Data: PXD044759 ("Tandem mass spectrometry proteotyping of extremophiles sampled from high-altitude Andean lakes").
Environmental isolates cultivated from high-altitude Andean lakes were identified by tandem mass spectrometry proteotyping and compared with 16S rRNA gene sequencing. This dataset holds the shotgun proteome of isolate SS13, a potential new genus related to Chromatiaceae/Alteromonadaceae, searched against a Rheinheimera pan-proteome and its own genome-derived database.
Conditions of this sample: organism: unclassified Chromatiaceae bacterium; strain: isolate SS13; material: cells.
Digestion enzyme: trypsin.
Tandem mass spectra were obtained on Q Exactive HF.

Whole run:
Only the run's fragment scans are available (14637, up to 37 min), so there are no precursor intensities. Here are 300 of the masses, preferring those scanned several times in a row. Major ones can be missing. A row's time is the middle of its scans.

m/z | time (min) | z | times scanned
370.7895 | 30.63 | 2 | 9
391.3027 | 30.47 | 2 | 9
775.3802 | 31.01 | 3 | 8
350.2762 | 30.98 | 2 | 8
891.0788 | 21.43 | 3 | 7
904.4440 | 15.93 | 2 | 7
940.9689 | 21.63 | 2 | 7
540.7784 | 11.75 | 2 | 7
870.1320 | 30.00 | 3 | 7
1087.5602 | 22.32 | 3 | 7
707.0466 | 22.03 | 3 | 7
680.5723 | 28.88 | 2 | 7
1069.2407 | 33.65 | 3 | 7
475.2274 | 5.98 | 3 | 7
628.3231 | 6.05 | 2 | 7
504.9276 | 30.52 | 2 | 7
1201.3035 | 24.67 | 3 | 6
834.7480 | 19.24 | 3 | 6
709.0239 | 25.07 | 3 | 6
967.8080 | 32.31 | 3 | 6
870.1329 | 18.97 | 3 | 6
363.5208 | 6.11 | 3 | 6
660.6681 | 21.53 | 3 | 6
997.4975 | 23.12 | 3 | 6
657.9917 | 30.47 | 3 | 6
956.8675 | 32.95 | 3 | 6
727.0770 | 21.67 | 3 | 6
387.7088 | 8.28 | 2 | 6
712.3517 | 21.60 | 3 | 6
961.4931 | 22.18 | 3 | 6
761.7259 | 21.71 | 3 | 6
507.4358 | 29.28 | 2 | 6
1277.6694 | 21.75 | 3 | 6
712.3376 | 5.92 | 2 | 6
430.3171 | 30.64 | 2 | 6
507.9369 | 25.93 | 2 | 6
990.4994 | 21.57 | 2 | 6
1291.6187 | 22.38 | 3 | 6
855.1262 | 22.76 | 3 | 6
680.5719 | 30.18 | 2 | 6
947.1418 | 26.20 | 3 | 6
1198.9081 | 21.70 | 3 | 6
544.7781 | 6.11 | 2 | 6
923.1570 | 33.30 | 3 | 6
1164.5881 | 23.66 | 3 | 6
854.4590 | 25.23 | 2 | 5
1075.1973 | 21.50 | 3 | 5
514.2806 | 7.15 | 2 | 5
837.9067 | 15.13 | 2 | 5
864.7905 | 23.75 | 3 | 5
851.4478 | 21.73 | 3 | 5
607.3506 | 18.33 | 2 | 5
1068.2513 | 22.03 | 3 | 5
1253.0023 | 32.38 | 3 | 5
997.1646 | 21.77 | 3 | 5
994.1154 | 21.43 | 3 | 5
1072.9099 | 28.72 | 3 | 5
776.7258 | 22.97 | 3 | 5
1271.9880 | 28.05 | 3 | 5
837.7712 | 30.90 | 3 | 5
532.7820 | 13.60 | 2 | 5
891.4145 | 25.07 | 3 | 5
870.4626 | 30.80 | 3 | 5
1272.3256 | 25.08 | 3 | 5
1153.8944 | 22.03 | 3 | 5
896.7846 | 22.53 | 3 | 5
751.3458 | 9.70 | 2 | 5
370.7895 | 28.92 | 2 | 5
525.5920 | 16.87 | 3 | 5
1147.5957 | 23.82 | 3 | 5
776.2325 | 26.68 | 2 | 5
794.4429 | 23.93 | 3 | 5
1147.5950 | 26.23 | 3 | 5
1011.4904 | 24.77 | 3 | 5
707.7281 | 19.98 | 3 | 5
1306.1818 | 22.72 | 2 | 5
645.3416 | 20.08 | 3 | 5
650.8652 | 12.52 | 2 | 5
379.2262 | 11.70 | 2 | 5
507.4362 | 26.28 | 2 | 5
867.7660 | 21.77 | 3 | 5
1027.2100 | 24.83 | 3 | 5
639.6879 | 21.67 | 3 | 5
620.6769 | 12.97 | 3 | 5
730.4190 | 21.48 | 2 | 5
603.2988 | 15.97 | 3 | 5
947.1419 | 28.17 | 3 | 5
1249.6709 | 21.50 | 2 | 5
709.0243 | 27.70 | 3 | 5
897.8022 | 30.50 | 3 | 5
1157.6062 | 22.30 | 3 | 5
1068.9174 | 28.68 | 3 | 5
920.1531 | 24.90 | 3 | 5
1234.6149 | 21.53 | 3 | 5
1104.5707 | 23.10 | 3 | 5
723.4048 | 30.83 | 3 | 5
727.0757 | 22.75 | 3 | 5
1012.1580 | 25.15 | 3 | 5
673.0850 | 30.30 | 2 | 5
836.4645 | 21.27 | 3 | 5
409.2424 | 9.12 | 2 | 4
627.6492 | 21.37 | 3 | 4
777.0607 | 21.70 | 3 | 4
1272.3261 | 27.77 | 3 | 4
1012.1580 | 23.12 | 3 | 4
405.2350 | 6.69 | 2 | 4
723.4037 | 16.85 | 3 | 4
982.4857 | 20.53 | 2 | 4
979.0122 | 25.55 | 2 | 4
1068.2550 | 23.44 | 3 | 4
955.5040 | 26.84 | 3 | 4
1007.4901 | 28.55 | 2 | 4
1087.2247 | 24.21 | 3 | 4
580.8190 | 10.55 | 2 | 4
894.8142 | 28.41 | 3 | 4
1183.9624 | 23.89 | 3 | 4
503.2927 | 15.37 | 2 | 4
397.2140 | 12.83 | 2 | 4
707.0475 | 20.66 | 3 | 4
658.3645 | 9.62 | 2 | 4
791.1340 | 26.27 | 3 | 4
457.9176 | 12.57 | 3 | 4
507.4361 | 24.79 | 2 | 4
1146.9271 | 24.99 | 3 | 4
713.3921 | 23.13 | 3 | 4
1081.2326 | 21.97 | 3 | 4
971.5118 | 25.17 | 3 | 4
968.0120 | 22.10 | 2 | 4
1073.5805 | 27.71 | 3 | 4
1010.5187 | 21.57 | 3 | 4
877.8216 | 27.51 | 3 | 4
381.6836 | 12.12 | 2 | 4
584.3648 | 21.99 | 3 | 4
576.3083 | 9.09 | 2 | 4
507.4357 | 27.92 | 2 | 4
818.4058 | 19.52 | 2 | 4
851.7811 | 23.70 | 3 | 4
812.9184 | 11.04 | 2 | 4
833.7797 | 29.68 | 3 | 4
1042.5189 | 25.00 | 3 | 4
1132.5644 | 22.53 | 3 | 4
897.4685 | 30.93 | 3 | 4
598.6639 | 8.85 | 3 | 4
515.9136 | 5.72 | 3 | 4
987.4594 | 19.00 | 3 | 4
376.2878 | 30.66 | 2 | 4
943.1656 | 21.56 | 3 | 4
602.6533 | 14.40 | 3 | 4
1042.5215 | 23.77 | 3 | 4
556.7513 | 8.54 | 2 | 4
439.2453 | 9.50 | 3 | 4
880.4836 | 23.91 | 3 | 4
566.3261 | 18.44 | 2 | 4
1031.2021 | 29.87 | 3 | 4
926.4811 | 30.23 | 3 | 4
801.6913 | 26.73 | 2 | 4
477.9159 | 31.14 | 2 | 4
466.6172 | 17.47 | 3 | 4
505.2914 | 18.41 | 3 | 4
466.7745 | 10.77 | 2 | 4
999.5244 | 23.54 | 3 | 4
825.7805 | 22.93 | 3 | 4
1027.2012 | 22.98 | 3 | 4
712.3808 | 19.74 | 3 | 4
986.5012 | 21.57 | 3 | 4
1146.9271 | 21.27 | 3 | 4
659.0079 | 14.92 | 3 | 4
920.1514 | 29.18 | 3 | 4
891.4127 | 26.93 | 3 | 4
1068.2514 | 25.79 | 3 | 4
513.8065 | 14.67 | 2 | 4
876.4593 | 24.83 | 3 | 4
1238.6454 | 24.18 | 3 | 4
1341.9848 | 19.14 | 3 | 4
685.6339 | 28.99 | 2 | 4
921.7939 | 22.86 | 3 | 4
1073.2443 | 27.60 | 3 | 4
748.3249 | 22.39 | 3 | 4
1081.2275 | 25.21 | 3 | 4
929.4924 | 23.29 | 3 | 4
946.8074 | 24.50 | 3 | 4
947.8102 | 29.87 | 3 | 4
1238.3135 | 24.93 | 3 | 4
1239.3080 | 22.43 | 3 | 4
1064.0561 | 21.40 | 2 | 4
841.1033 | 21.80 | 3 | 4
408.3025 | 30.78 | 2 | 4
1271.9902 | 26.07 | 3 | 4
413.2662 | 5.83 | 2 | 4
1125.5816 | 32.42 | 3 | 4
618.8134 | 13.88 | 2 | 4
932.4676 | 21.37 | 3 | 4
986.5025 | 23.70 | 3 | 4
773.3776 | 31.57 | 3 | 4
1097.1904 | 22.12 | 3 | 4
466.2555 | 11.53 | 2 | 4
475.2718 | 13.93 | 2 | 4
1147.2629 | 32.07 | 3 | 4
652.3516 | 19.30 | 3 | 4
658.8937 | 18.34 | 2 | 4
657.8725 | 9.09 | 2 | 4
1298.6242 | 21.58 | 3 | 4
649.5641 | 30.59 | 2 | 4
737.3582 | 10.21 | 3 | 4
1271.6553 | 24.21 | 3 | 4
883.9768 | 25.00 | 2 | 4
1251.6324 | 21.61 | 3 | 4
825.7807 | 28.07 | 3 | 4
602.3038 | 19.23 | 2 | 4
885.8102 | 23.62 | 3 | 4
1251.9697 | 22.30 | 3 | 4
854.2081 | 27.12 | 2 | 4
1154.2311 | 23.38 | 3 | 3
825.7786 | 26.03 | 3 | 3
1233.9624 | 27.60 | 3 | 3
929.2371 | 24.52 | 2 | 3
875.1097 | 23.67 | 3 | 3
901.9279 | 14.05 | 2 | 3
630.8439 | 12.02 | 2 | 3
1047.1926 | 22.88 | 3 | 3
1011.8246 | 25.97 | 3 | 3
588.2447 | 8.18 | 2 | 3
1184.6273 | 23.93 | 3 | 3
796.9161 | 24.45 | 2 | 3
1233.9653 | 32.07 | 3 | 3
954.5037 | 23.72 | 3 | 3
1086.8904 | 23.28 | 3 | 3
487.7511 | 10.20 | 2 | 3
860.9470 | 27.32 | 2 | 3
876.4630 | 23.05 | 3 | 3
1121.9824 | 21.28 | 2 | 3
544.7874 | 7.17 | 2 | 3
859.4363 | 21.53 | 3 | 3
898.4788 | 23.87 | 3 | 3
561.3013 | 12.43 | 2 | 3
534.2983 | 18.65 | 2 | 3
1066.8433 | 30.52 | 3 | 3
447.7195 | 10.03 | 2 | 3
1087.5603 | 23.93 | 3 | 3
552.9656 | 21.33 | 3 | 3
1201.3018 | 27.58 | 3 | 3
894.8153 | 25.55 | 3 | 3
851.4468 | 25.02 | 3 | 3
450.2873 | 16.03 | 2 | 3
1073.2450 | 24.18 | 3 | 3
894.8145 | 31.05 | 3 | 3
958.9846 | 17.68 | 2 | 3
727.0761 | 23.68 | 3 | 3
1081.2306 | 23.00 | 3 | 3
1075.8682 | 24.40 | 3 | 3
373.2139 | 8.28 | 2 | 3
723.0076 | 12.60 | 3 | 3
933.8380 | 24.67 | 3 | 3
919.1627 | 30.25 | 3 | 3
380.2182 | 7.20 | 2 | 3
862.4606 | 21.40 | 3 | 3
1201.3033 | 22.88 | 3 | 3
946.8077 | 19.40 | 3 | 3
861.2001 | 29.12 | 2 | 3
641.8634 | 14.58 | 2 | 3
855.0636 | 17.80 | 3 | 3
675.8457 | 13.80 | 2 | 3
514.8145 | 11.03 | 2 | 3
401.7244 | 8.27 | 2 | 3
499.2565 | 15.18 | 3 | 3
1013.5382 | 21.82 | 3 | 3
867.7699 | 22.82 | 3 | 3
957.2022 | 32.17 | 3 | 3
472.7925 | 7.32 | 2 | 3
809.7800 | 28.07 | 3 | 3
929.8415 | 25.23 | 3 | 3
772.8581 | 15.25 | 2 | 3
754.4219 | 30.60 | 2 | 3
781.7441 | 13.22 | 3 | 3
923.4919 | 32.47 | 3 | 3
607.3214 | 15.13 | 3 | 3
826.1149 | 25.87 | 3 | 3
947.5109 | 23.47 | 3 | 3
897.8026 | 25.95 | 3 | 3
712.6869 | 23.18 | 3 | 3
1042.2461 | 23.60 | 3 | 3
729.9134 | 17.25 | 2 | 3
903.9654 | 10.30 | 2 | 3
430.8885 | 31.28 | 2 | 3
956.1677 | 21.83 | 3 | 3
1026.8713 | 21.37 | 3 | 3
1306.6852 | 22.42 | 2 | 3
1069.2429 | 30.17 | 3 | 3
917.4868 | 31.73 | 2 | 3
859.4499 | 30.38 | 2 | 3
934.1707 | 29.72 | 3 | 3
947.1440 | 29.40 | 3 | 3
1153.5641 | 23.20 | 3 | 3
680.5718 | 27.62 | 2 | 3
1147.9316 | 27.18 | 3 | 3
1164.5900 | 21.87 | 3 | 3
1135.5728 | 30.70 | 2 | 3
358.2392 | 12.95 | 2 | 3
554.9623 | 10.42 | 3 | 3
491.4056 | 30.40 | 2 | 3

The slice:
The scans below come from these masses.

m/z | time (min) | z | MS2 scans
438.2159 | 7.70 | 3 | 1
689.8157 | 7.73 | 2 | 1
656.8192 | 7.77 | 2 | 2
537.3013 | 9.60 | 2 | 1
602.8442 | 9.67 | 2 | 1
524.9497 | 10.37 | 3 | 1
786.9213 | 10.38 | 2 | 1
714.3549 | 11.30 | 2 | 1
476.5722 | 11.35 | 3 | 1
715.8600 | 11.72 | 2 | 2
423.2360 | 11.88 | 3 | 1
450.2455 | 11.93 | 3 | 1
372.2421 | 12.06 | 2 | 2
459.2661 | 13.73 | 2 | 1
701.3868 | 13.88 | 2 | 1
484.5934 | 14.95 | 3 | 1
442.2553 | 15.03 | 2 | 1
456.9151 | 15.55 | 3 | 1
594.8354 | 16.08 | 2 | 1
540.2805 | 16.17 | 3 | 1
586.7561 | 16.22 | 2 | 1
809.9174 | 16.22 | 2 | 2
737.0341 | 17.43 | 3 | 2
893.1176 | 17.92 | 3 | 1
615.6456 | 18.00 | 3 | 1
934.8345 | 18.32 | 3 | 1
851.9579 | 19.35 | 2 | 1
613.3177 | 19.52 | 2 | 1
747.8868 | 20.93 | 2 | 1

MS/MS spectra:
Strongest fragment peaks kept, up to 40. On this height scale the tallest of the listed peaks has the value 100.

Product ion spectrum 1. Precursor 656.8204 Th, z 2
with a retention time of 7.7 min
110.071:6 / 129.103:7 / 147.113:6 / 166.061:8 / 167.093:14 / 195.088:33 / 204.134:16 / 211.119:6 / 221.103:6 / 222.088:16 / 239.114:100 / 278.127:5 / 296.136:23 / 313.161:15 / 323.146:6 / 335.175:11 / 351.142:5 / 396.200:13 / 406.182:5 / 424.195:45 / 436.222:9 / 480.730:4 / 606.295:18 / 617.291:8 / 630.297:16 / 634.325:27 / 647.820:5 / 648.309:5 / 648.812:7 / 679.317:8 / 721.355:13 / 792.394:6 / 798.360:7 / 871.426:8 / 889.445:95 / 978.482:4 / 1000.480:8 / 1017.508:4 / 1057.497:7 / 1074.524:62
Peak identities: {"y1": 147.113, "y2": 204.134, "y3": 335.175, "y4": 436.222, "y6": 634.325, "y7": 721.355, "y8": 792.394, "y9": 889.445, "y10": 1017.508, "y11": 1074.524, "y12²⁺": 606.295, "b2": 239.114, "b3": 296.136, "b4": 424.195, "b7": 679.317, "y1-H2O": 129.103, "y6-NH3": 617.291, "y10-NH3": 1000.480, "y11-NH3": 1057.497, "b2-H2O": 221.103, "b3-H2O": 278.127, "b4-H2O": 406.182, "b10-H2O²⁺": 480.730, "a2": 211.119, "a4": 396.200, "p-H2O²⁺": 647.820, "p-NH3²⁺": 648.309, "internal HG-CO": 167.093, "internal HG": 195.088, "internal HGQ": 323.146, "imm H": 110.071, "p-NH3²⁺ isotope": 648.812}
Proposed sequence: THGQPASPTTMGK
How sure: secure, 99%

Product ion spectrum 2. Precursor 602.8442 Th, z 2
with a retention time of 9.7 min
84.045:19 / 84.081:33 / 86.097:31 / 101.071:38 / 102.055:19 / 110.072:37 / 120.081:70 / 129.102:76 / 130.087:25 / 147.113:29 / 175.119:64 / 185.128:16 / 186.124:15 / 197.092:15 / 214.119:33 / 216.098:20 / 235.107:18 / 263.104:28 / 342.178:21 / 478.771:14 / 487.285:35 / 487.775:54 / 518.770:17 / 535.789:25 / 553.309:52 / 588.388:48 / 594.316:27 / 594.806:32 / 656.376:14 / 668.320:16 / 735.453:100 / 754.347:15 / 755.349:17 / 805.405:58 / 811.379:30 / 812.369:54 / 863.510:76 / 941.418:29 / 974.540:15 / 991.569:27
Peak identities: {"y1": 175.119, "y5": 588.388, "y6": 735.453, "y7": 863.510, "y8": 991.569, "y9²⁺": 553.309, "b2": 214.119, "b3": 342.178, "y8-NH3": 974.540, "y8-H2O²⁺": 487.285, "y8-NH3²⁺": 487.775, "b2-NH3": 197.092, "a2": 186.124, "internal FS": 235.107, "imm Q-NH3": 84.045, "imm K-NH3": 84.081, "imm Q": 101.071, "imm F": 120.081}
Proposed sequence: VNQQFSVVKR
How sure: secure, 99%

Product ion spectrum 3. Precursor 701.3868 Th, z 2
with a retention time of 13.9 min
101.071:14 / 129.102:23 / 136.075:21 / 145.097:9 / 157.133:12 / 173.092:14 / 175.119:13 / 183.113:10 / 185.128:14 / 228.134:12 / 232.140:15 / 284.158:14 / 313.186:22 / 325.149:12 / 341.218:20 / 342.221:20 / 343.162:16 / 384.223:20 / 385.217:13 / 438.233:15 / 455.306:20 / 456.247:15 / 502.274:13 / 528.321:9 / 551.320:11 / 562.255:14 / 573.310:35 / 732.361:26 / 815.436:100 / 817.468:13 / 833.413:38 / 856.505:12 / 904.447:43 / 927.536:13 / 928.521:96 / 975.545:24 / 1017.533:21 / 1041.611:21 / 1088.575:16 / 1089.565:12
Peak identities: {"y1": 175.119, "y4": 502.274, "y5": 573.310, "y7": 815.436, "y8": 928.521, "y9": 1041.611, "b4-H2O": 343.162, "b5-H2O": 456.247, "imm Q": 101.071}
Proposed sequence: STATLLIEAQQAR
How sure: probable, 90%

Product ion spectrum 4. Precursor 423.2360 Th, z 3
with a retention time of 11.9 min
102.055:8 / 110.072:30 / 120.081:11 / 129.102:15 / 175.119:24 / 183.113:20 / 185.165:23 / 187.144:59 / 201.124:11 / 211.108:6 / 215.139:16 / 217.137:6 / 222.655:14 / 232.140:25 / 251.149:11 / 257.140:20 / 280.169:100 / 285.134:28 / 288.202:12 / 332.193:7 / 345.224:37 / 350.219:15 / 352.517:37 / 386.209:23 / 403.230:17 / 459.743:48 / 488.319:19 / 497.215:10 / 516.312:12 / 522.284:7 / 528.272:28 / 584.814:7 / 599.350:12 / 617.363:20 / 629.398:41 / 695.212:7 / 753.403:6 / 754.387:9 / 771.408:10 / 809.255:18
Peak identities: {"y1": 175.119, "y2": 288.202, "y3²⁺": 222.655, "y4²⁺": 280.169, "y6": 771.408, "y6²⁺": 386.209, "y7²⁺": 459.743, "y8²⁺": 528.272, "y8³⁺": 352.517, "y9²⁺": 584.814, "b3": 350.219, "y6-H2O": 753.403, "y6-NH3": 754.387, "a2": 185.165, "internal LH": 251.149, "internal HF-CO": 257.140, "internal HF": 285.134, "internal HFPD": 497.215, "imm H": 110.072, "imm F": 120.081}
Proposed sequence: VLHFPDDRLR
How sure: secure, 99%

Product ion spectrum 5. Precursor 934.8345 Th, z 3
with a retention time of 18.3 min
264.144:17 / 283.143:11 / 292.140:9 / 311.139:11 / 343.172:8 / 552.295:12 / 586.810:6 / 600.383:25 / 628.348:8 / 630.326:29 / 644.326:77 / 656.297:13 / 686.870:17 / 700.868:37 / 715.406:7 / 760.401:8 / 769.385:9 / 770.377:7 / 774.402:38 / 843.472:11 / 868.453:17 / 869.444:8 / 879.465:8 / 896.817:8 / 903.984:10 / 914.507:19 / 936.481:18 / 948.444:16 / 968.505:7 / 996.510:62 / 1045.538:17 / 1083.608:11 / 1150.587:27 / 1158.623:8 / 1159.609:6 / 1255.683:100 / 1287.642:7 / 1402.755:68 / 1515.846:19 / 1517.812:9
Peak identities: {"y6": 600.383, "y7": 715.406, "y8": 843.472, "y9": 914.507, "y10": 1045.538, "y11": 1158.623, "y12": 1255.683, "y12²⁺": 628.348, "y13": 1402.755, "y14": 1515.846, "y17²⁺": 903.984, "b3": 343.172, "b6": 656.297, "b7": 769.385, "b8": 868.453, "b9": 996.510, "b11": 1150.587, "b12": 1287.642, "b12²⁺": 644.326, "b13²⁺": 700.868, "b14²⁺": 774.402, "b16²⁺": 879.465, "b17-NH3²⁺": 936.481, "internal PGH": 292.140, "internal PGHIF": 552.295}
Proposed sequence: DARPTDIVQPGHIFPLMAQDGGVLVR
How sure: probable, 90%

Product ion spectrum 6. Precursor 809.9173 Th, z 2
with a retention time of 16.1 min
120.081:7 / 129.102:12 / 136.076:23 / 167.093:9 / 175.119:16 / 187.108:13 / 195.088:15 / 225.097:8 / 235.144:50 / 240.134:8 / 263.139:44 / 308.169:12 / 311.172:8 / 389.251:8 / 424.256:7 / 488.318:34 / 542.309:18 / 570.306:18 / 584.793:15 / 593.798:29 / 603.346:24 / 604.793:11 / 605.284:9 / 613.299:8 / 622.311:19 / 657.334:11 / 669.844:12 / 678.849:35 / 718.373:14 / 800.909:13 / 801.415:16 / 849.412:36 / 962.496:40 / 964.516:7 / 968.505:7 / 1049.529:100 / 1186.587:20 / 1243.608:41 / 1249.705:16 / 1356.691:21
Peak identities: {"y1": 175.119, "y3": 389.251, "y4": 488.318, "y5": 603.346, "y6": 718.373, "y7": 849.412, "y8": 962.496, "y9": 1049.529, "y10": 1186.587, "y10²⁺": 593.798, "y11": 1243.608, "y11²⁺": 622.311, "y12": 1356.691, "y12²⁺": 678.849, "b2": 263.139, "b5": 570.306, "b6": 657.334, "y10-H2O²⁺": 584.793, "y11-H2O²⁺": 613.299, "y12-H2O²⁺": 669.844, "a2": 235.144, "a5": 542.309, "p-H2O²⁺": 800.909, "internal GH-CO": 167.093, "internal GH": 195.088, "internal HS": 225.097, "internal IGH": 308.169, "imm Y": 136.076, "p-H2O²⁺ isotope": 801.415}
Proposed sequence: YVIGHSIMDDVLTR
How sure: secure, 99%

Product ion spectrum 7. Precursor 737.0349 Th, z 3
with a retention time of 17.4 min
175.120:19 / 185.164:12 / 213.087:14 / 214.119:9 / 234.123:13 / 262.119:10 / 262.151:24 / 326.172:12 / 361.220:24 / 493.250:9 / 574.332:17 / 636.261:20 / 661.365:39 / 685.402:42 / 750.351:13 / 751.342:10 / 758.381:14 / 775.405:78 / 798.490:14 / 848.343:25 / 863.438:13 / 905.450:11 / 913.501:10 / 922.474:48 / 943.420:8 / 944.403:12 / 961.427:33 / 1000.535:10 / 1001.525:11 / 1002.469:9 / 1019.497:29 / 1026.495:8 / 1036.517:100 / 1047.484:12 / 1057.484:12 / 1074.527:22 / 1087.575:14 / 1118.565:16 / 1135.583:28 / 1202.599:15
Peak identities: nothing assigned
Proposed sequence: unassigned

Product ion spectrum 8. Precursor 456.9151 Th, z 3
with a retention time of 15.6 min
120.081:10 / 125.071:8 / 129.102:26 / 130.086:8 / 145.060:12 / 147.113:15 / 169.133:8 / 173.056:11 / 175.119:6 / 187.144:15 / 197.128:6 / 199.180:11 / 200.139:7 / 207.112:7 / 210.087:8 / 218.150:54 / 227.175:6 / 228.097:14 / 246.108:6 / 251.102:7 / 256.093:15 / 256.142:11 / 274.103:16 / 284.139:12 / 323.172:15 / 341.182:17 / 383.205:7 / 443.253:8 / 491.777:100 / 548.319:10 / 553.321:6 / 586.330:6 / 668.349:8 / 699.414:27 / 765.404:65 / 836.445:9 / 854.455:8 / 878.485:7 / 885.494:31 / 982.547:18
Peak identities: {"y1": 147.113, "y2": 218.150, "y5": 586.330, "y6": 699.414, "y7": 885.494, "y7²⁺": 443.253, "y8": 982.547, "y8²⁺": 491.777, "y9²⁺": 548.319, "b2": 173.056, "b3": 274.103, "y1-H2O": 129.102, "y1-NH3": 130.086, "y2-H2O": 200.139, "b3-H2O": 256.093, "a2": 145.060, "a3": 246.108, "internal PW-CO": 256.142, "internal PW": 284.139, "internal PWLR": 553.321, "internal PWLRPD": 765.404}
Proposed sequence: DGTLPWLRPDAK
How sure: secure, 99%

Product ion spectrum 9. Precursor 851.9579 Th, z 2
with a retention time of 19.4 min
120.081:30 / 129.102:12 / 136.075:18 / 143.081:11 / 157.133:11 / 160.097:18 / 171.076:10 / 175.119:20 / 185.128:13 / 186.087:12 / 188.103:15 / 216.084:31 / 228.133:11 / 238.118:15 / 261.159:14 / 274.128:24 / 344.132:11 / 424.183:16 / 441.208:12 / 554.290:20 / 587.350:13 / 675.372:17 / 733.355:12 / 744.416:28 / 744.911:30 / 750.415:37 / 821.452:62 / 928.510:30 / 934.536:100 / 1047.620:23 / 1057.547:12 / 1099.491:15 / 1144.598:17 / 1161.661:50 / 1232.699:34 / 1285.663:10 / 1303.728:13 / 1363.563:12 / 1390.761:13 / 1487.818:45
Peak identities: {"y1": 175.119, "y5": 587.350, "y6": 750.415, "y7": 821.452, "y8": 934.536, "y9": 1047.620, "y10": 1161.661, "y11": 1232.699, "y12": 1303.728, "y13": 1390.761, "y14": 1487.818, "y14²⁺": 744.416, "a2": 188.103, "internal AA": 143.081, "internal LA-CO": 157.133, "internal LA": 185.128, "internal AN": 186.087, "internal NI": 228.133, "internal PSAAN": 441.208, "internal PSAANI": 554.290, "imm Y": 136.075}
Proposed sequence: NTPSAANILAYAEIVR
How sure: secure, 99%

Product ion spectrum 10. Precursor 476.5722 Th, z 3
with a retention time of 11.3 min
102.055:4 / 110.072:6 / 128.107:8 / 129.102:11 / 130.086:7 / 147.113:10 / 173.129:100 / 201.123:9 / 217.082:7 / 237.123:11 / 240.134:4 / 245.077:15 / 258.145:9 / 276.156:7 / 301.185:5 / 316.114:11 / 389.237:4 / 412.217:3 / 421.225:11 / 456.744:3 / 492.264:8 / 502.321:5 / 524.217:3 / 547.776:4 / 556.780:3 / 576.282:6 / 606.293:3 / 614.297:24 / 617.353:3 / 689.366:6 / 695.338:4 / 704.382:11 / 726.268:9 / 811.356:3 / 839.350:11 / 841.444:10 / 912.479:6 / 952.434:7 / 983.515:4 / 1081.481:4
Peak identities: {"y1": 147.113, "y2": 276.156, "y3": 389.237, "y4": 502.321, "y5": 617.353, "y6": 704.382, "y7": 841.444, "y7²⁺": 421.225, "y8": 912.479, "y8²⁺": 456.744, "y9": 983.515, "y9²⁺": 492.264, "y10²⁺": 556.780, "y11²⁺": 614.297, "b2": 201.123, "b8": 811.356, "y1-H2O": 129.102, "y1-NH3": 130.086, "y2-H2O": 258.145, "y7-H2O²⁺": 412.217, "y10-H2O²⁺": 547.776, "a2": 173.129, "internal DE-CO": 217.082, "internal DE": 245.077, "internal DEA": 316.114, "imm E": 102.055, "imm H": 110.072}
Proposed sequence: SIDEAAHSDILEK
How sure: secure, 99%

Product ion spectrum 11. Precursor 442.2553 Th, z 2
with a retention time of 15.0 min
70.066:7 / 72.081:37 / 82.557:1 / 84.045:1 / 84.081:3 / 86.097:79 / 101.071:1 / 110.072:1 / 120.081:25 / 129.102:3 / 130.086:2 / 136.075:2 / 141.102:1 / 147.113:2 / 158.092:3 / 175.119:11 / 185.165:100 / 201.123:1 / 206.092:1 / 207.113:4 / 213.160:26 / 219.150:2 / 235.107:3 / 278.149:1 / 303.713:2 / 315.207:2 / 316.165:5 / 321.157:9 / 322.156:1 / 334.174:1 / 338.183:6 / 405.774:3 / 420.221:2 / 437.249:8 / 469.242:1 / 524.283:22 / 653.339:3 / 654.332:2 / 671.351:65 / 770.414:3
Peak identities: {"y1": 175.119, "y2": 338.183, "y3": 437.249, "y4": 524.283, "y5": 671.351, "y6": 770.414, "b2": 213.160, "y1-NH3": 158.092, "y2-NH3": 321.157, "y3-NH3": 420.221, "y5-H2O": 653.339, "a2": 185.165, "internal FS-CO": 207.113, "internal FS": 235.107, "internal VFS-H2O": 316.165, "internal VFS": 334.174, "imm V": 72.081, "imm L/I": 86.097, "imm F": 120.081, "imm Y": 136.075}
Proposed sequence: LVFSVYR
How sure: secure, 99%

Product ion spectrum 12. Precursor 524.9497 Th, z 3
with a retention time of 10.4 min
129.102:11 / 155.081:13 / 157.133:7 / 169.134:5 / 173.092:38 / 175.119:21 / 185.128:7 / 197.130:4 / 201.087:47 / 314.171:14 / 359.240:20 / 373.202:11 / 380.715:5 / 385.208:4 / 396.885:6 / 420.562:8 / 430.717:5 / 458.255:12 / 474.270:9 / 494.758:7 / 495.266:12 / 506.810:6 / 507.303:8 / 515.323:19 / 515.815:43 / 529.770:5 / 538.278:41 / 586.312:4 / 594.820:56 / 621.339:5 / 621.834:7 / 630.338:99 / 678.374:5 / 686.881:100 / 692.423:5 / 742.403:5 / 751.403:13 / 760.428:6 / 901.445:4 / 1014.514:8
Peak identities: {"y1": 175.119, "y3": 359.240, "y4": 474.270, "y6²⁺": 373.202, "y7²⁺": 430.717, "y8²⁺": 494.758, "y9²⁺": 538.278, "y10²⁺": 594.820, "y11²⁺": 630.338, "y11³⁺": 420.562, "y12²⁺": 686.881, "y12³⁺": 458.255, "y13²⁺": 751.403, "b2": 201.087, "b3": 314.171, "b4": 385.208, "y9-NH3²⁺": 529.770, "y10-NH3²⁺": 586.312, "y11-H2O²⁺": 621.339, "y13-H2O²⁺": 742.403, "a2": 173.092, "internal LA-CO": 157.133, "internal LA": 185.128}
Proposed sequence: AELALSKDRDDLAR
How sure: secure, 99%

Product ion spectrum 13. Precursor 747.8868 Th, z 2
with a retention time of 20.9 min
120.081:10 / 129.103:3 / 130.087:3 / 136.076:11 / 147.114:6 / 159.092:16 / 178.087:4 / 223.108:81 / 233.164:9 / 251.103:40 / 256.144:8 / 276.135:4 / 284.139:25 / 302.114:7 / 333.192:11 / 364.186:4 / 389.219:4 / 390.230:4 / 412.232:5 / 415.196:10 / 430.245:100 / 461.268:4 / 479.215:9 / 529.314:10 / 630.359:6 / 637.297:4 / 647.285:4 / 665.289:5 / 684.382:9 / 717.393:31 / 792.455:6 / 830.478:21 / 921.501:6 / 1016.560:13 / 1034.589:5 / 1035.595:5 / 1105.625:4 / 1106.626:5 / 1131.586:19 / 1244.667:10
Peak identities: {"y1": 147.114, "y2": 333.192, "y3": 430.245, "y4": 529.314, "y5": 630.359, "y6": 717.393, "y7": 830.478, "y8": 1016.560, "y9": 1131.586, "y10": 1244.667, "b2": 251.103, "b3": 364.186, "b4": 479.215, "b5": 665.289, "y1-H2O": 129.103, "y1-NH3": 130.087, "y3-H2O": 412.232, "b5-H2O": 647.285, "a2": 223.108, "a5": 637.297, "internal PW-CO": 256.144, "internal PW": 284.139, "internal DW": 302.114, "internal IDW": 415.196, "imm Y": 136.076, "imm W": 159.092}
Proposed sequence: SYIDWLSTVPWK
How sure: secure, 99%

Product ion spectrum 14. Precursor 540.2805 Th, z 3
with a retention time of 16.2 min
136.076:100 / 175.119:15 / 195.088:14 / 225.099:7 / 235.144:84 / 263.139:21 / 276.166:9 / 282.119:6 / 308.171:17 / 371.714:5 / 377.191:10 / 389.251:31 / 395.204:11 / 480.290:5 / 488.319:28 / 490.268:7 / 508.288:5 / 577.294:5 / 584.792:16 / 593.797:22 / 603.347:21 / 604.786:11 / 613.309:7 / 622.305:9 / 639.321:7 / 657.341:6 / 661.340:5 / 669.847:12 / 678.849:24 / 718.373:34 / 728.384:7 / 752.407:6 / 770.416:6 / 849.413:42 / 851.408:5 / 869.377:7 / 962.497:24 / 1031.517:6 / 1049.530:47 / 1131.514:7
Same neutral mass as scan 6, in a different charge state and at about the same time. Shared peaks include that scan's y5, y6, y7, y8, y9, y10²⁺, y11²⁺ and y12²⁺.
Peak identities: {"y1": 175.119, "y2": 276.166, "y3": 389.251, "y4": 488.319, "y5": 603.347, "y6": 718.373, "y7": 849.413, "y8": 962.497, "y9": 1049.530, "y10²⁺": 593.797, "y11²⁺": 622.305, "y12²⁺": 678.849, "y13²⁺": 728.384, "b2": 263.139, "b6": 657.341, "b7": 770.416, "b10": 1131.514, "y9-H2O": 1031.517, "y10-H2O²⁺": 584.792, "y11-H2O²⁺": 613.309, "y12-H2O²⁺": 669.847, "b6-H2O": 639.321, "b7-H2O": 752.407, "a2": 235.144, "internal GH": 195.088, "internal HS": 225.099, "internal GHS": 282.119, "internal IGH": 308.171, "internal IGHS": 395.204, "imm Y": 136.076}
Proposed sequence: YVIGHSIMDDVLTR
How sure: secure, 99%

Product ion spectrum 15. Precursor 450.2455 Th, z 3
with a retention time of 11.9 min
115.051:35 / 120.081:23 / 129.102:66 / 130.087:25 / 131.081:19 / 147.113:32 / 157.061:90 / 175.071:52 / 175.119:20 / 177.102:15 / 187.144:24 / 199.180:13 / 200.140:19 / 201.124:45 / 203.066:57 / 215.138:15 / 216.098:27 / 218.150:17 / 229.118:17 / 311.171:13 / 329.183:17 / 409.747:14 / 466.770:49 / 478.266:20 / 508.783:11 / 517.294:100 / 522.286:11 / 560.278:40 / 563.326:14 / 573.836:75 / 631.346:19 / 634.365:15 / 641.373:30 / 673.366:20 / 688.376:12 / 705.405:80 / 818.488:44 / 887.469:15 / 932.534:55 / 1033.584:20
Peak identities: {"y1": 147.113, "y2": 218.150, "y4": 478.266, "y5": 634.365, "y6": 705.405, "y7": 818.488, "y7²⁺": 409.747, "y8": 932.534, "y8²⁺": 466.770, "y9": 1033.584, "y9²⁺": 517.294, "y10²⁺": 573.836, "y11²⁺": 631.346, "b2": 203.066, "y1-H2O": 129.102, "y1-NH3": 130.087, "y2-H2O": 200.140, "y2-NH3": 201.124, "y6-NH3": 688.376, "y9-NH3²⁺": 508.783, "a2": 175.071, "internal LT-CO": 187.144, "internal LT": 215.138, "internal TN": 216.098, "internal DL": 229.118, "internal LTN-H2O": 311.171, "internal LTN": 329.183}
Proposed sequence: SDLTNIARPYAK
How sure: secure, 99%

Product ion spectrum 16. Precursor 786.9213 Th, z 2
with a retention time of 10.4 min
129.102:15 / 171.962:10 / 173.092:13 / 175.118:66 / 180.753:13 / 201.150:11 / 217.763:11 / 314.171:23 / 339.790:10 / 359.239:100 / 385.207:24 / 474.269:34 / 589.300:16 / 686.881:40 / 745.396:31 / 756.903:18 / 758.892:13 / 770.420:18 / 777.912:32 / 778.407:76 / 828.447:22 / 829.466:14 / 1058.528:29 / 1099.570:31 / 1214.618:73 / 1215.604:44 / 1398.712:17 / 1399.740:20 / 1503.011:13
The same neutral mass as scan 12, in a different charge state and at about the same time. The peaks in common include scan 12's b3, b4, y1, y3, y4 and y12²⁺.
Peak identities: {"y1": 175.118, "y3": 359.239, "y4": 474.269, "y5": 589.300, "y6": 745.396, "y12²⁺": 686.881, "b3": 314.171, "b4": 385.207, "b8": 828.447, "b10": 1099.570, "b11": 1214.618, "b13": 1398.712, "y9-NH3": 1058.528, "a2": 173.092, "p-H2O²⁺": 777.912, "p-NH3²⁺": 778.407}
Proposed sequence: AELALSKDRDDLAR
How sure: secure, 99%

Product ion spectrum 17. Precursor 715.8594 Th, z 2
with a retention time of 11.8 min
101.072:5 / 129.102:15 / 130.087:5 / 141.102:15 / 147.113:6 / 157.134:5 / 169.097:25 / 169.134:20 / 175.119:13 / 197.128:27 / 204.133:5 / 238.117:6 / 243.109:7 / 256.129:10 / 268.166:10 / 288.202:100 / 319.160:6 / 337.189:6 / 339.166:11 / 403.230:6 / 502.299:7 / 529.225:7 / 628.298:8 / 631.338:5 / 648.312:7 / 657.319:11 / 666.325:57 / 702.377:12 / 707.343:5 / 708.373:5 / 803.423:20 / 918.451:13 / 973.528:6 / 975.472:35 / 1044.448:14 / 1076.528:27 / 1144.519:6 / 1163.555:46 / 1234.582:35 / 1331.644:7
Peak identities: {"y1": 175.119, "y2": 288.202, "y3": 403.230, "y4": 502.299, "y5": 631.338, "y6": 702.377, "y7": 803.423, "y8": 918.451, "y9": 975.472, "y10": 1076.528, "y11": 1163.555, "y12": 1234.582, "y13": 1331.644, "y13²⁺": 666.325, "b2": 197.128, "b3": 268.166, "b7": 628.298, "y13-H2O²⁺": 657.319, "b4-H2O": 337.189, "a2": 169.134, "p-NH3²⁺": 707.343, "internal PA-CO": 141.102, "internal PA": 169.097, "internal PAS-H2O": 238.117, "internal PAS": 256.129, "internal PASTGD": 529.225}
Proposed sequence: VPASTGDTAEVDIR
How sure: secure, 99%

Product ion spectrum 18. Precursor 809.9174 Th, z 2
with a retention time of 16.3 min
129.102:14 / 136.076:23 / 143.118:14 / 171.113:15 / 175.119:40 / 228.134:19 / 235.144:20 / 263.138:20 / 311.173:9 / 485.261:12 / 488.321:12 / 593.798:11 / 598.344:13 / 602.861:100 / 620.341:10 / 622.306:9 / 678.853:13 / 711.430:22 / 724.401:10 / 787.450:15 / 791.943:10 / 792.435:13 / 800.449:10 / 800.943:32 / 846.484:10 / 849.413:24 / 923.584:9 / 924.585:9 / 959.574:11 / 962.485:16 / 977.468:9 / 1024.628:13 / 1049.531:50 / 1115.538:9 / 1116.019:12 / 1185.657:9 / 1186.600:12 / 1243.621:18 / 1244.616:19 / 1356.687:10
Same precursor as scan 6 and at about the same time. Recurring here: that scan's y8, y9, y10, y10²⁺, y11, y11²⁺, y12 and y12²⁺.
Peak identities: {"y1": 175.119, "y4": 488.321, "y7": 849.413, "y8": 962.485, "y9": 1049.531, "y10": 1186.600, "y10²⁺": 593.798, "y11": 1243.621, "y11²⁺": 622.306, "y12": 1356.687, "y12²⁺": 678.853, "b2": 263.138, "a2": 235.144, "imm Y": 136.076, "y11 isotope": 1244.616}
Proposed sequence: YVIGHSIMDDVLTR
How sure: secure, 99%

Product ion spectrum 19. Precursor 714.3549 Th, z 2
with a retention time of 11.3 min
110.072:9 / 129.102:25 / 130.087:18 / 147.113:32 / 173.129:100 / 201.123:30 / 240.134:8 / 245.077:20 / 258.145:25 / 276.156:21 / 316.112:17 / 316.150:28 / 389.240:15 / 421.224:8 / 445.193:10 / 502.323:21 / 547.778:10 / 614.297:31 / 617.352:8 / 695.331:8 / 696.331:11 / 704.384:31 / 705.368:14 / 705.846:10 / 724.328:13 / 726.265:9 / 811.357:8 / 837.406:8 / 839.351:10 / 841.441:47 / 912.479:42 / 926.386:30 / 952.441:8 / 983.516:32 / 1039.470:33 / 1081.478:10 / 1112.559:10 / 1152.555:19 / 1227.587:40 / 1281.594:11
Same neutral mass as scan 10, at another charge and at about the same time. Shared peaks include scan 10's y4, y5, y6, y7, y7²⁺, y8, y9 and y11²⁺.
Peak identities: {"y1": 147.113, "y2": 276.156, "y3": 389.240, "y4": 502.323, "y5": 617.352, "y6": 704.384, "y7": 841.441, "y7²⁺": 421.224, "y8": 912.479, "y9": 983.516, "y10": 1112.559, "y11": 1227.587, "y11²⁺": 614.297, "b2": 201.123, "b3": 316.150, "b4": 445.193, "b7": 724.328, "b8": 811.357, "b9": 926.386, "b10": 1039.470, "b11": 1152.555, "b12": 1281.594, "y1-H2O": 129.102, "y1-NH3": 130.087, "y2-H2O": 258.145, "y10-H2O²⁺": 547.778, "a2": 173.129, "a7": 696.331, "p-NH3²⁺": 705.846, "internal DE": 245.077, "internal DEA": 316.112, "imm H": 110.072}
Proposed sequence: SIDEAAHSDILEK
How sure: secure, 99%

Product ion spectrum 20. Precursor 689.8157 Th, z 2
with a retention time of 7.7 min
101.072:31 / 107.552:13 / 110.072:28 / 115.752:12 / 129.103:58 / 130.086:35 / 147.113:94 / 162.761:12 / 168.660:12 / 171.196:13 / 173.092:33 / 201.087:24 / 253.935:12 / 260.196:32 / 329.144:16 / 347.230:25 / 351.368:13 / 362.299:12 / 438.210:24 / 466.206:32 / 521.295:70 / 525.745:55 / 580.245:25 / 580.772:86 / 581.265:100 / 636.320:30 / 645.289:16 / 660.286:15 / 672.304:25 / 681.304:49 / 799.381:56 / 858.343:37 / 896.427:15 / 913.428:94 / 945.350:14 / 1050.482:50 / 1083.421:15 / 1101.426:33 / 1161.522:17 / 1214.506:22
Peak identities: {"y1": 147.113, "y2": 260.196, "y3": 347.230, "y5": 521.295, "y6": 636.320, "y7": 799.381, "y8": 913.428, "y9": 1050.482, "y9²⁺": 525.745, "b2": 201.087, "b3": 329.144, "b4": 466.206, "b5": 580.245, "b7": 858.343, "y1-H2O": 129.103, "y1-NH3": 130.086, "y10-NH3": 1161.522, "y10-H2O²⁺": 580.772, "y10-NH3²⁺": 581.265, "y11-H2O²⁺": 645.289, "b10-H2O": 1101.426, "b11-H2O": 1214.506, "a2": 173.092, "a4": 438.210, "p-NH3²⁺": 681.304, "imm Q": 101.072, "imm H": 110.072}
Proposed sequence: AEQHNYDSSSIK
How sure: secure, 99%

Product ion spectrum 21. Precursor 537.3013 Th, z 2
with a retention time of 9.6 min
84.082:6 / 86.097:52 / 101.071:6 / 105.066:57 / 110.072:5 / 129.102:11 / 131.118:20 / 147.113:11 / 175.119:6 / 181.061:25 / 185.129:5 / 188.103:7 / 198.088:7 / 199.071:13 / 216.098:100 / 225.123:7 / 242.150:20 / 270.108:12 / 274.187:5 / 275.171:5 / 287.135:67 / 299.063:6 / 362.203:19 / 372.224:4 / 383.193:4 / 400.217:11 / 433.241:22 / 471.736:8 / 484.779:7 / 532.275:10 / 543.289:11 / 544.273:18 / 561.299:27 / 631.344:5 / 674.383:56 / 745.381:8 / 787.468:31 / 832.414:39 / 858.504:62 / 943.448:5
Peak identities: {"y1": 147.113, "y2": 275.171, "y3": 362.203, "y4": 433.241, "y5": 561.299, "y6": 674.383, "y7": 787.468, "y8": 858.504, "b2": 216.098, "b3": 287.135, "b4": 400.217, "y1-H2O": 129.102, "y5-H2O": 543.289, "y5-NH3": 544.273, "y9-H2O²⁺": 484.779, "b2-H2O": 198.088, "b2-NH3": 199.071, "b3-NH3": 270.108, "b4-NH3": 383.193, "a2": 188.103, "a4": 372.224, "internal AL": 185.129, "internal IQ": 242.150, "imm K-NH3": 84.082, "imm L/I": 86.097, "imm Q": 101.071}
Proposed sequence: SQALIQASQK
How sure: secure, 99%

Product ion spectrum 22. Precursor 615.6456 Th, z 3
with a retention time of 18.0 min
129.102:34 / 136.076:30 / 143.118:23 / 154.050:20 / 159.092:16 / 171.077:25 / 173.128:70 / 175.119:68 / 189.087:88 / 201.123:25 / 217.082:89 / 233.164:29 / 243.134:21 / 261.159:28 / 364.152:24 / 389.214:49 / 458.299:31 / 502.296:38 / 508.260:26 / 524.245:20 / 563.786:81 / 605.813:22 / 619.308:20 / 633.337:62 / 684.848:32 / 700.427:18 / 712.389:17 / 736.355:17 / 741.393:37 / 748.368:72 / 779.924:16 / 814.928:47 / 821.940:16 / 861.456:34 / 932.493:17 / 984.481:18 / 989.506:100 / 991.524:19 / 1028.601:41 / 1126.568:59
Peak identities: {"y1": 175.119, "y3": 389.214, "y4": 502.296, "y5": 633.337, "y6": 748.368, "y7": 861.456, "y8": 932.493, "y9": 989.506, "y10": 1126.568, "y10²⁺": 563.786, "y12²⁺": 684.848, "y13²⁺": 741.393, "y14²⁺": 814.928, "b2": 217.082, "b3": 364.152, "b9": 984.481, "y11-H2O²⁺": 619.308, "a2": 189.087, "internal FL-CO": 233.164, "internal LE": 243.134, "internal FL": 261.159}
Proposed sequence: SEFLLEHGAIDMIVDR
How sure: secure, 98%

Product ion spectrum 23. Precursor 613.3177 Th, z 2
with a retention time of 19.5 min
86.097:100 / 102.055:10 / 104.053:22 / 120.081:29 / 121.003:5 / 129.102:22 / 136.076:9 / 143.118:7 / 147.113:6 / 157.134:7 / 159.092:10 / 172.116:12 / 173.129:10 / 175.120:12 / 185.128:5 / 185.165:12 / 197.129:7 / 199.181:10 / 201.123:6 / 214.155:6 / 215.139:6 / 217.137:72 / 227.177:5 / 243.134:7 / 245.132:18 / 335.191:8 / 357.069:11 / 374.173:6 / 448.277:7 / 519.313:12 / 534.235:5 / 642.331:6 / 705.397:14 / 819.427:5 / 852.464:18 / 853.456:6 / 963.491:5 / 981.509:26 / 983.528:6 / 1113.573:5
Peak identities: {"y1": 147.113, "y3": 335.191, "y4": 448.277, "y5": 519.313, "y6": 705.397, "y7": 852.464, "y8": 981.509, "b2": 245.132, "b3": 374.173, "y1-H2O": 129.102, "y8-H2O": 963.491, "a2": 217.137, "internal AL-CO": 157.134, "internal AL": 185.128, "internal LT-H2O": 197.129, "internal LT": 215.139, "internal LE": 243.134, "internal EFWA": 534.235, "imm L/I": 86.097, "imm E": 102.055, "imm M": 104.053, "imm F": 120.081, "imm W": 159.092}
Proposed sequence: MLEFWALTSK
How sure: secure, 99%

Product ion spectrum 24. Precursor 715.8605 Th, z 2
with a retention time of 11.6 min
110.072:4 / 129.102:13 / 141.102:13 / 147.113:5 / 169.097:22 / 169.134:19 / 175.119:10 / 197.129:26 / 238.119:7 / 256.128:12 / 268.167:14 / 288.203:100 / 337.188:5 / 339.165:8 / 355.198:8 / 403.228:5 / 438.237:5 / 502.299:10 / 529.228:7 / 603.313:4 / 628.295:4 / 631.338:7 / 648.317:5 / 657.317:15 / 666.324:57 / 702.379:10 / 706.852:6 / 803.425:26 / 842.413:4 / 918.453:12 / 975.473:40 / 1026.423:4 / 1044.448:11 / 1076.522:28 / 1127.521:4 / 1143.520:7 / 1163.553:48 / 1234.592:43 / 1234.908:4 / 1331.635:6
Same precursor as scan 17 and at about the same time. Shared peaks include scan 17's y7, y8, y9, y10, y11, y12, y13 and y13²⁺.
Peak identities: {"y1": 175.119, "y2": 288.203, "y3": 403.228, "y4": 502.299, "y5": 631.338, "y6": 702.379, "y7": 803.425, "y8": 918.453, "y9": 975.473, "y10": 1076.522, "y11": 1163.553, "y12": 1234.592, "y13": 1331.635, "y13²⁺": 666.324, "b2": 197.129, "b3": 268.167, "b4": 355.198, "b7": 628.295, "b12": 1143.520, "y13-H2O²⁺": 657.317, "b4-H2O": 337.188, "b5-H2O": 438.237, "a2": 169.134, "p-H2O²⁺": 706.852, "internal PA-CO": 141.102, "internal PA": 169.097, "internal PAS-H2O": 238.119, "internal PAS": 256.128, "internal PASTGD": 529.228}
Proposed sequence: VPASTGDTAEVDIR
How sure: secure, 99%

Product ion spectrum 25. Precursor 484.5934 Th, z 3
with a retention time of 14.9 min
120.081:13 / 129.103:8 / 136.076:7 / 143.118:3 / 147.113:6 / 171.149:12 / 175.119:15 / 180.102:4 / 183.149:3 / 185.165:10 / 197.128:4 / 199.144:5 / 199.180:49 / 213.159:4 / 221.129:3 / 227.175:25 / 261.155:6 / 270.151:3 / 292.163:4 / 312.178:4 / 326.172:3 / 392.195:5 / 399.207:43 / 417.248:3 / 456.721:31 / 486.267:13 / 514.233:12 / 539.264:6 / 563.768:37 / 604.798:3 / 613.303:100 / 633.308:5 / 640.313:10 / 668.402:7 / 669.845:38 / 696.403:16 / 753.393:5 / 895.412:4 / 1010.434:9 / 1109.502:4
Peak identities: {"y1": 175.119, "y6²⁺": 399.207, "y7²⁺": 456.721, "y8²⁺": 514.233, "y9²⁺": 563.768, "y10²⁺": 613.303, "y11²⁺": 669.845, "b2": 227.175, "y5-NH3": 633.308, "y7-NH3": 895.412, "y8-NH3": 1010.434, "y9-NH3": 1109.502, "a2": 199.180, "internal VV-CO": 171.149, "internal LV-CO": 185.165, "internal VV": 199.144, "internal LV": 213.159, "imm F": 120.081}
Proposed sequence: ILVVDDFSTMRR
How sure: secure, 99%

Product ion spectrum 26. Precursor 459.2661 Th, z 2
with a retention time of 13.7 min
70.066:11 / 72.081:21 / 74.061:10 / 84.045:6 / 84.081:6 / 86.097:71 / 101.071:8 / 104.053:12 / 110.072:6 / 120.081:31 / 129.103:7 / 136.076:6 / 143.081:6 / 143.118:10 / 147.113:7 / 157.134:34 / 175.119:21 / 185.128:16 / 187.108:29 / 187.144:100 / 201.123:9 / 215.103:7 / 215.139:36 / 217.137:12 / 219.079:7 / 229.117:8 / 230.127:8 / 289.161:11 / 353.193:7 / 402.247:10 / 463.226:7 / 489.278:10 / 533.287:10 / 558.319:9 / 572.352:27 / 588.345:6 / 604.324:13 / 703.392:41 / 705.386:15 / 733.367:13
Peak identities: {"y1": 175.119, "y5": 572.352, "y6": 703.392, "b2": 215.139, "a1": 74.061, "a2": 187.144, "internal LA-CO": 157.134, "internal LA": 185.128, "imm V": 72.081, "imm L/I": 86.097, "imm M": 104.053}
Proposed sequence: TIMLANVR
How sure: uncertain, 45%
Not ruled out: other (uncertain, 55%)

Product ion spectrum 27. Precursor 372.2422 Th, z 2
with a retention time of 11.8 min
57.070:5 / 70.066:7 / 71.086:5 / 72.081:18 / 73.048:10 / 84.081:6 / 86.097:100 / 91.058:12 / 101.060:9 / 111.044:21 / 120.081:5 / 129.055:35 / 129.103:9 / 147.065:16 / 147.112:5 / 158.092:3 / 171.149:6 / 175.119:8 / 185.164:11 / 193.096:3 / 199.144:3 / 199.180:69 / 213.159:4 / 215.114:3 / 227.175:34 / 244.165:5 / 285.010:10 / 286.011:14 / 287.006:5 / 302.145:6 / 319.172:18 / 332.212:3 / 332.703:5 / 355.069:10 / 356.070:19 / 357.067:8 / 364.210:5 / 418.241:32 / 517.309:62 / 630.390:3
Peak identities: {"y1": 175.119, "y3": 319.172, "y4": 418.241, "y5": 517.309, "y6": 630.390, "b2": 227.175, "y1-NH3": 158.092, "y2-NH3": 215.114, "y3-NH3": 302.145, "a2": 199.180, "internal VV-CO": 171.149, "internal LV-CO": 185.164, "internal VV": 199.144, "internal LV": 213.159, "imm V": 72.081, "imm L/I": 86.097}
Proposed sequence: LLVVSGR
How sure: probable, 90%

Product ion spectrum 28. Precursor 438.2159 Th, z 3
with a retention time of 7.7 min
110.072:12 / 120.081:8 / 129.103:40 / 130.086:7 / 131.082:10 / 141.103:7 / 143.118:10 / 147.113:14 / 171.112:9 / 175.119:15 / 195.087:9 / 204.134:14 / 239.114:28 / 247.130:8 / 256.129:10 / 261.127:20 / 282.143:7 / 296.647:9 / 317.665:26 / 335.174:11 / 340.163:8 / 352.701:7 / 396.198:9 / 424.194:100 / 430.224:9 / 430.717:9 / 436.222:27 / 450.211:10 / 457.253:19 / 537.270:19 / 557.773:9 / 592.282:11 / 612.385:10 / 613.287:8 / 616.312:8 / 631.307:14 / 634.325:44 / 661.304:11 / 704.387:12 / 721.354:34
The same neutral mass as scan 1, at another charge and at about the same time. The peaks in common include scan 1's b2, b4, y1, y2, y3, y4, y6 and y7.
Peak identities: {"y1": 147.113, "y2": 204.134, "y3": 335.174, "y4": 436.222, "y5": 537.270, "y6": 634.325, "y6²⁺": 317.665, "y7": 721.354, "b2": 239.114, "b4": 424.194, "b5²⁺": 261.127, "b6": 592.282, "b6²⁺": 296.647, "b7²⁺": 340.163, "y1-H2O": 129.103, "y1-NH3": 130.086, "y6-H2O": 616.312, "b7-H2O": 661.304, "a4": 396.198, "internal HG": 195.087, "internal PAS": 256.129, "imm H": 110.072}
Proposed sequence: THGQPASPTTMGK
How sure: secure, 99%

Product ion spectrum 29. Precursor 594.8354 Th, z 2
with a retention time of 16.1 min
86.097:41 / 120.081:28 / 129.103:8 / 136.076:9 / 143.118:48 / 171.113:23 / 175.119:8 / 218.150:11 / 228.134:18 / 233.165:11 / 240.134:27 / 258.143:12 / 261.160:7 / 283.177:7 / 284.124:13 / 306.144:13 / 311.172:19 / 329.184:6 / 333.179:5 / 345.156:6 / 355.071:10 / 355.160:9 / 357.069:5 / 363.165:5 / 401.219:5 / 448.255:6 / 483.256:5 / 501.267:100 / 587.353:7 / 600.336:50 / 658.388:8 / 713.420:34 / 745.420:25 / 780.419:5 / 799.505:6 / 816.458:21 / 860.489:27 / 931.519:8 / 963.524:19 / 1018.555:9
Peak identities: {"y2": 218.150, "y3": 333.179, "y5": 501.267, "y6": 600.336, "y7": 713.420, "y8": 860.489, "y9": 931.519, "y10": 1018.555, "b2": 171.113, "b3": 258.143, "b4": 329.184, "y1-H2O": 129.103, "y5-H2O": 483.256, "b3-H2O": 240.134, "b4-H2O": 311.172, "a2": 143.118, "internal FI-CO": 233.165, "internal FI": 261.160, "internal PAD": 284.124, "internal SAF": 306.144, "internal PADA": 355.160, "imm L/I": 86.097, "imm F": 120.081}
Proposed sequence: GISAFIVPADAK
How sure: favoured, 75%
Not ruled out: GISAFLVPADAK (outside chance, 25%)

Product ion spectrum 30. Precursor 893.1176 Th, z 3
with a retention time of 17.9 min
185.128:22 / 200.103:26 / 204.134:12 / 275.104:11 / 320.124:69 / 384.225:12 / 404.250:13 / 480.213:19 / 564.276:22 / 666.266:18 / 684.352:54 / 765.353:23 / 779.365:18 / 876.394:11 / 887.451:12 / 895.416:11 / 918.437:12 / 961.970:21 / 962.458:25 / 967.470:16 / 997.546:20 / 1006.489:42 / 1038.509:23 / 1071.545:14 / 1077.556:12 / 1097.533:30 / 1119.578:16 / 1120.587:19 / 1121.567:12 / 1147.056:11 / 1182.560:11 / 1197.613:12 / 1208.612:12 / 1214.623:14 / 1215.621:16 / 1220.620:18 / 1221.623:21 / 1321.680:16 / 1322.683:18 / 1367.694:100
Peak identities: {"y4": 480.213, "y6": 666.266, "y7": 779.365, "y10": 1077.556, "y17²⁺": 918.437, "y18²⁺": 961.970, "y21²⁺": 1097.533, "y22²⁺": 1147.056, "b2": 185.128, "b4": 384.225}
Proposed sequence: AIAQVGTISANSDEEIGKIIADAM[Oxidation]DK at M+1
How sure: probable, 90%

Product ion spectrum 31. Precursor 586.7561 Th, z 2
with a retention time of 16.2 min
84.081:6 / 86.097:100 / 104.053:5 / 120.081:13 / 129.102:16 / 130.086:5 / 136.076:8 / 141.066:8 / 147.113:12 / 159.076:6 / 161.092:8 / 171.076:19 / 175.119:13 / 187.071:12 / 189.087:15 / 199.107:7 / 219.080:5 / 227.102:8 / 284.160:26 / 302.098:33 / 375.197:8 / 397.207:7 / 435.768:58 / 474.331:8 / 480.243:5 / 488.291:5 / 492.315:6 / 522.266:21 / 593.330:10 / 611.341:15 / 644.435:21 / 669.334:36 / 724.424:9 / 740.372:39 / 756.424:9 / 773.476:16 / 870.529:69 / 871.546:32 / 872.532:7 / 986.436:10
Peak identities: {"y1": 175.119, "y3": 375.197, "y4": 522.266, "y5": 669.334, "y6": 740.372, "y8": 986.436, "b2": 187.071, "b3": 302.098, "a2": 159.076, "imm M": 104.053, "imm F": 120.081}
Proposed sequence: ADDMAFFAER
How sure: secure, 99%

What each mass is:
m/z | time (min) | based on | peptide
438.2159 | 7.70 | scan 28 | THGQPASPTTMGK
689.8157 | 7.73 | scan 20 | AEQHNYDSSSIK
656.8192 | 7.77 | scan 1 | THGQPASPTTMGK
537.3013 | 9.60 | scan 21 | SQALIQASQK
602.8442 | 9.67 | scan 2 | VNQQFSVVKR
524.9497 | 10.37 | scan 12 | AELALSKDRDDLAR
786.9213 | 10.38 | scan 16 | AELALSKDRDDLAR
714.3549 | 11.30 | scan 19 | SIDEAAHSDILEK
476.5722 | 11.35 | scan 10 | SIDEAAHSDILEK
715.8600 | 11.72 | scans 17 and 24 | VPASTGDTAEVDIR
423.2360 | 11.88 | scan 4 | VLHFPDDRLR
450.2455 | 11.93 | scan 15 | SDLTNIARPYAK
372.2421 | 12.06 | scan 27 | LLVVSGR
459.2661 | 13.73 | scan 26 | TIMLANVR (only a guess)
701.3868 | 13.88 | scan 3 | STATLLIEAQQAR
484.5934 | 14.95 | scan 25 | ILVVDDFSTMRR
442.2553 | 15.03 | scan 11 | LVFSVYR
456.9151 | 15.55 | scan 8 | DGTLPWLRPDAK
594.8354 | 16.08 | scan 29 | GISAFIVPADAK (I or L uncertain)
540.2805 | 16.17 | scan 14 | YVIGHSIMDDVLTR
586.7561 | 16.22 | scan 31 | ADDMAFFAER
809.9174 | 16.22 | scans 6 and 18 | YVIGHSIMDDVLTR
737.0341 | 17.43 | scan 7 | unknown
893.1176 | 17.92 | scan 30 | AIAQVGTISANSDEEIGKIIADAM[Oxidation]DK at M+1
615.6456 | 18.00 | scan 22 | SEFLLEHGAIDMIVDR
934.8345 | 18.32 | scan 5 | DARPTDIVQPGHIFPLMAQDGGVLVR
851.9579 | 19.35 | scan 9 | NTPSAANILAYAEIVR
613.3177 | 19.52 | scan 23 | MLEFWALTSK
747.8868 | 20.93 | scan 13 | SYIDWLSTVPWK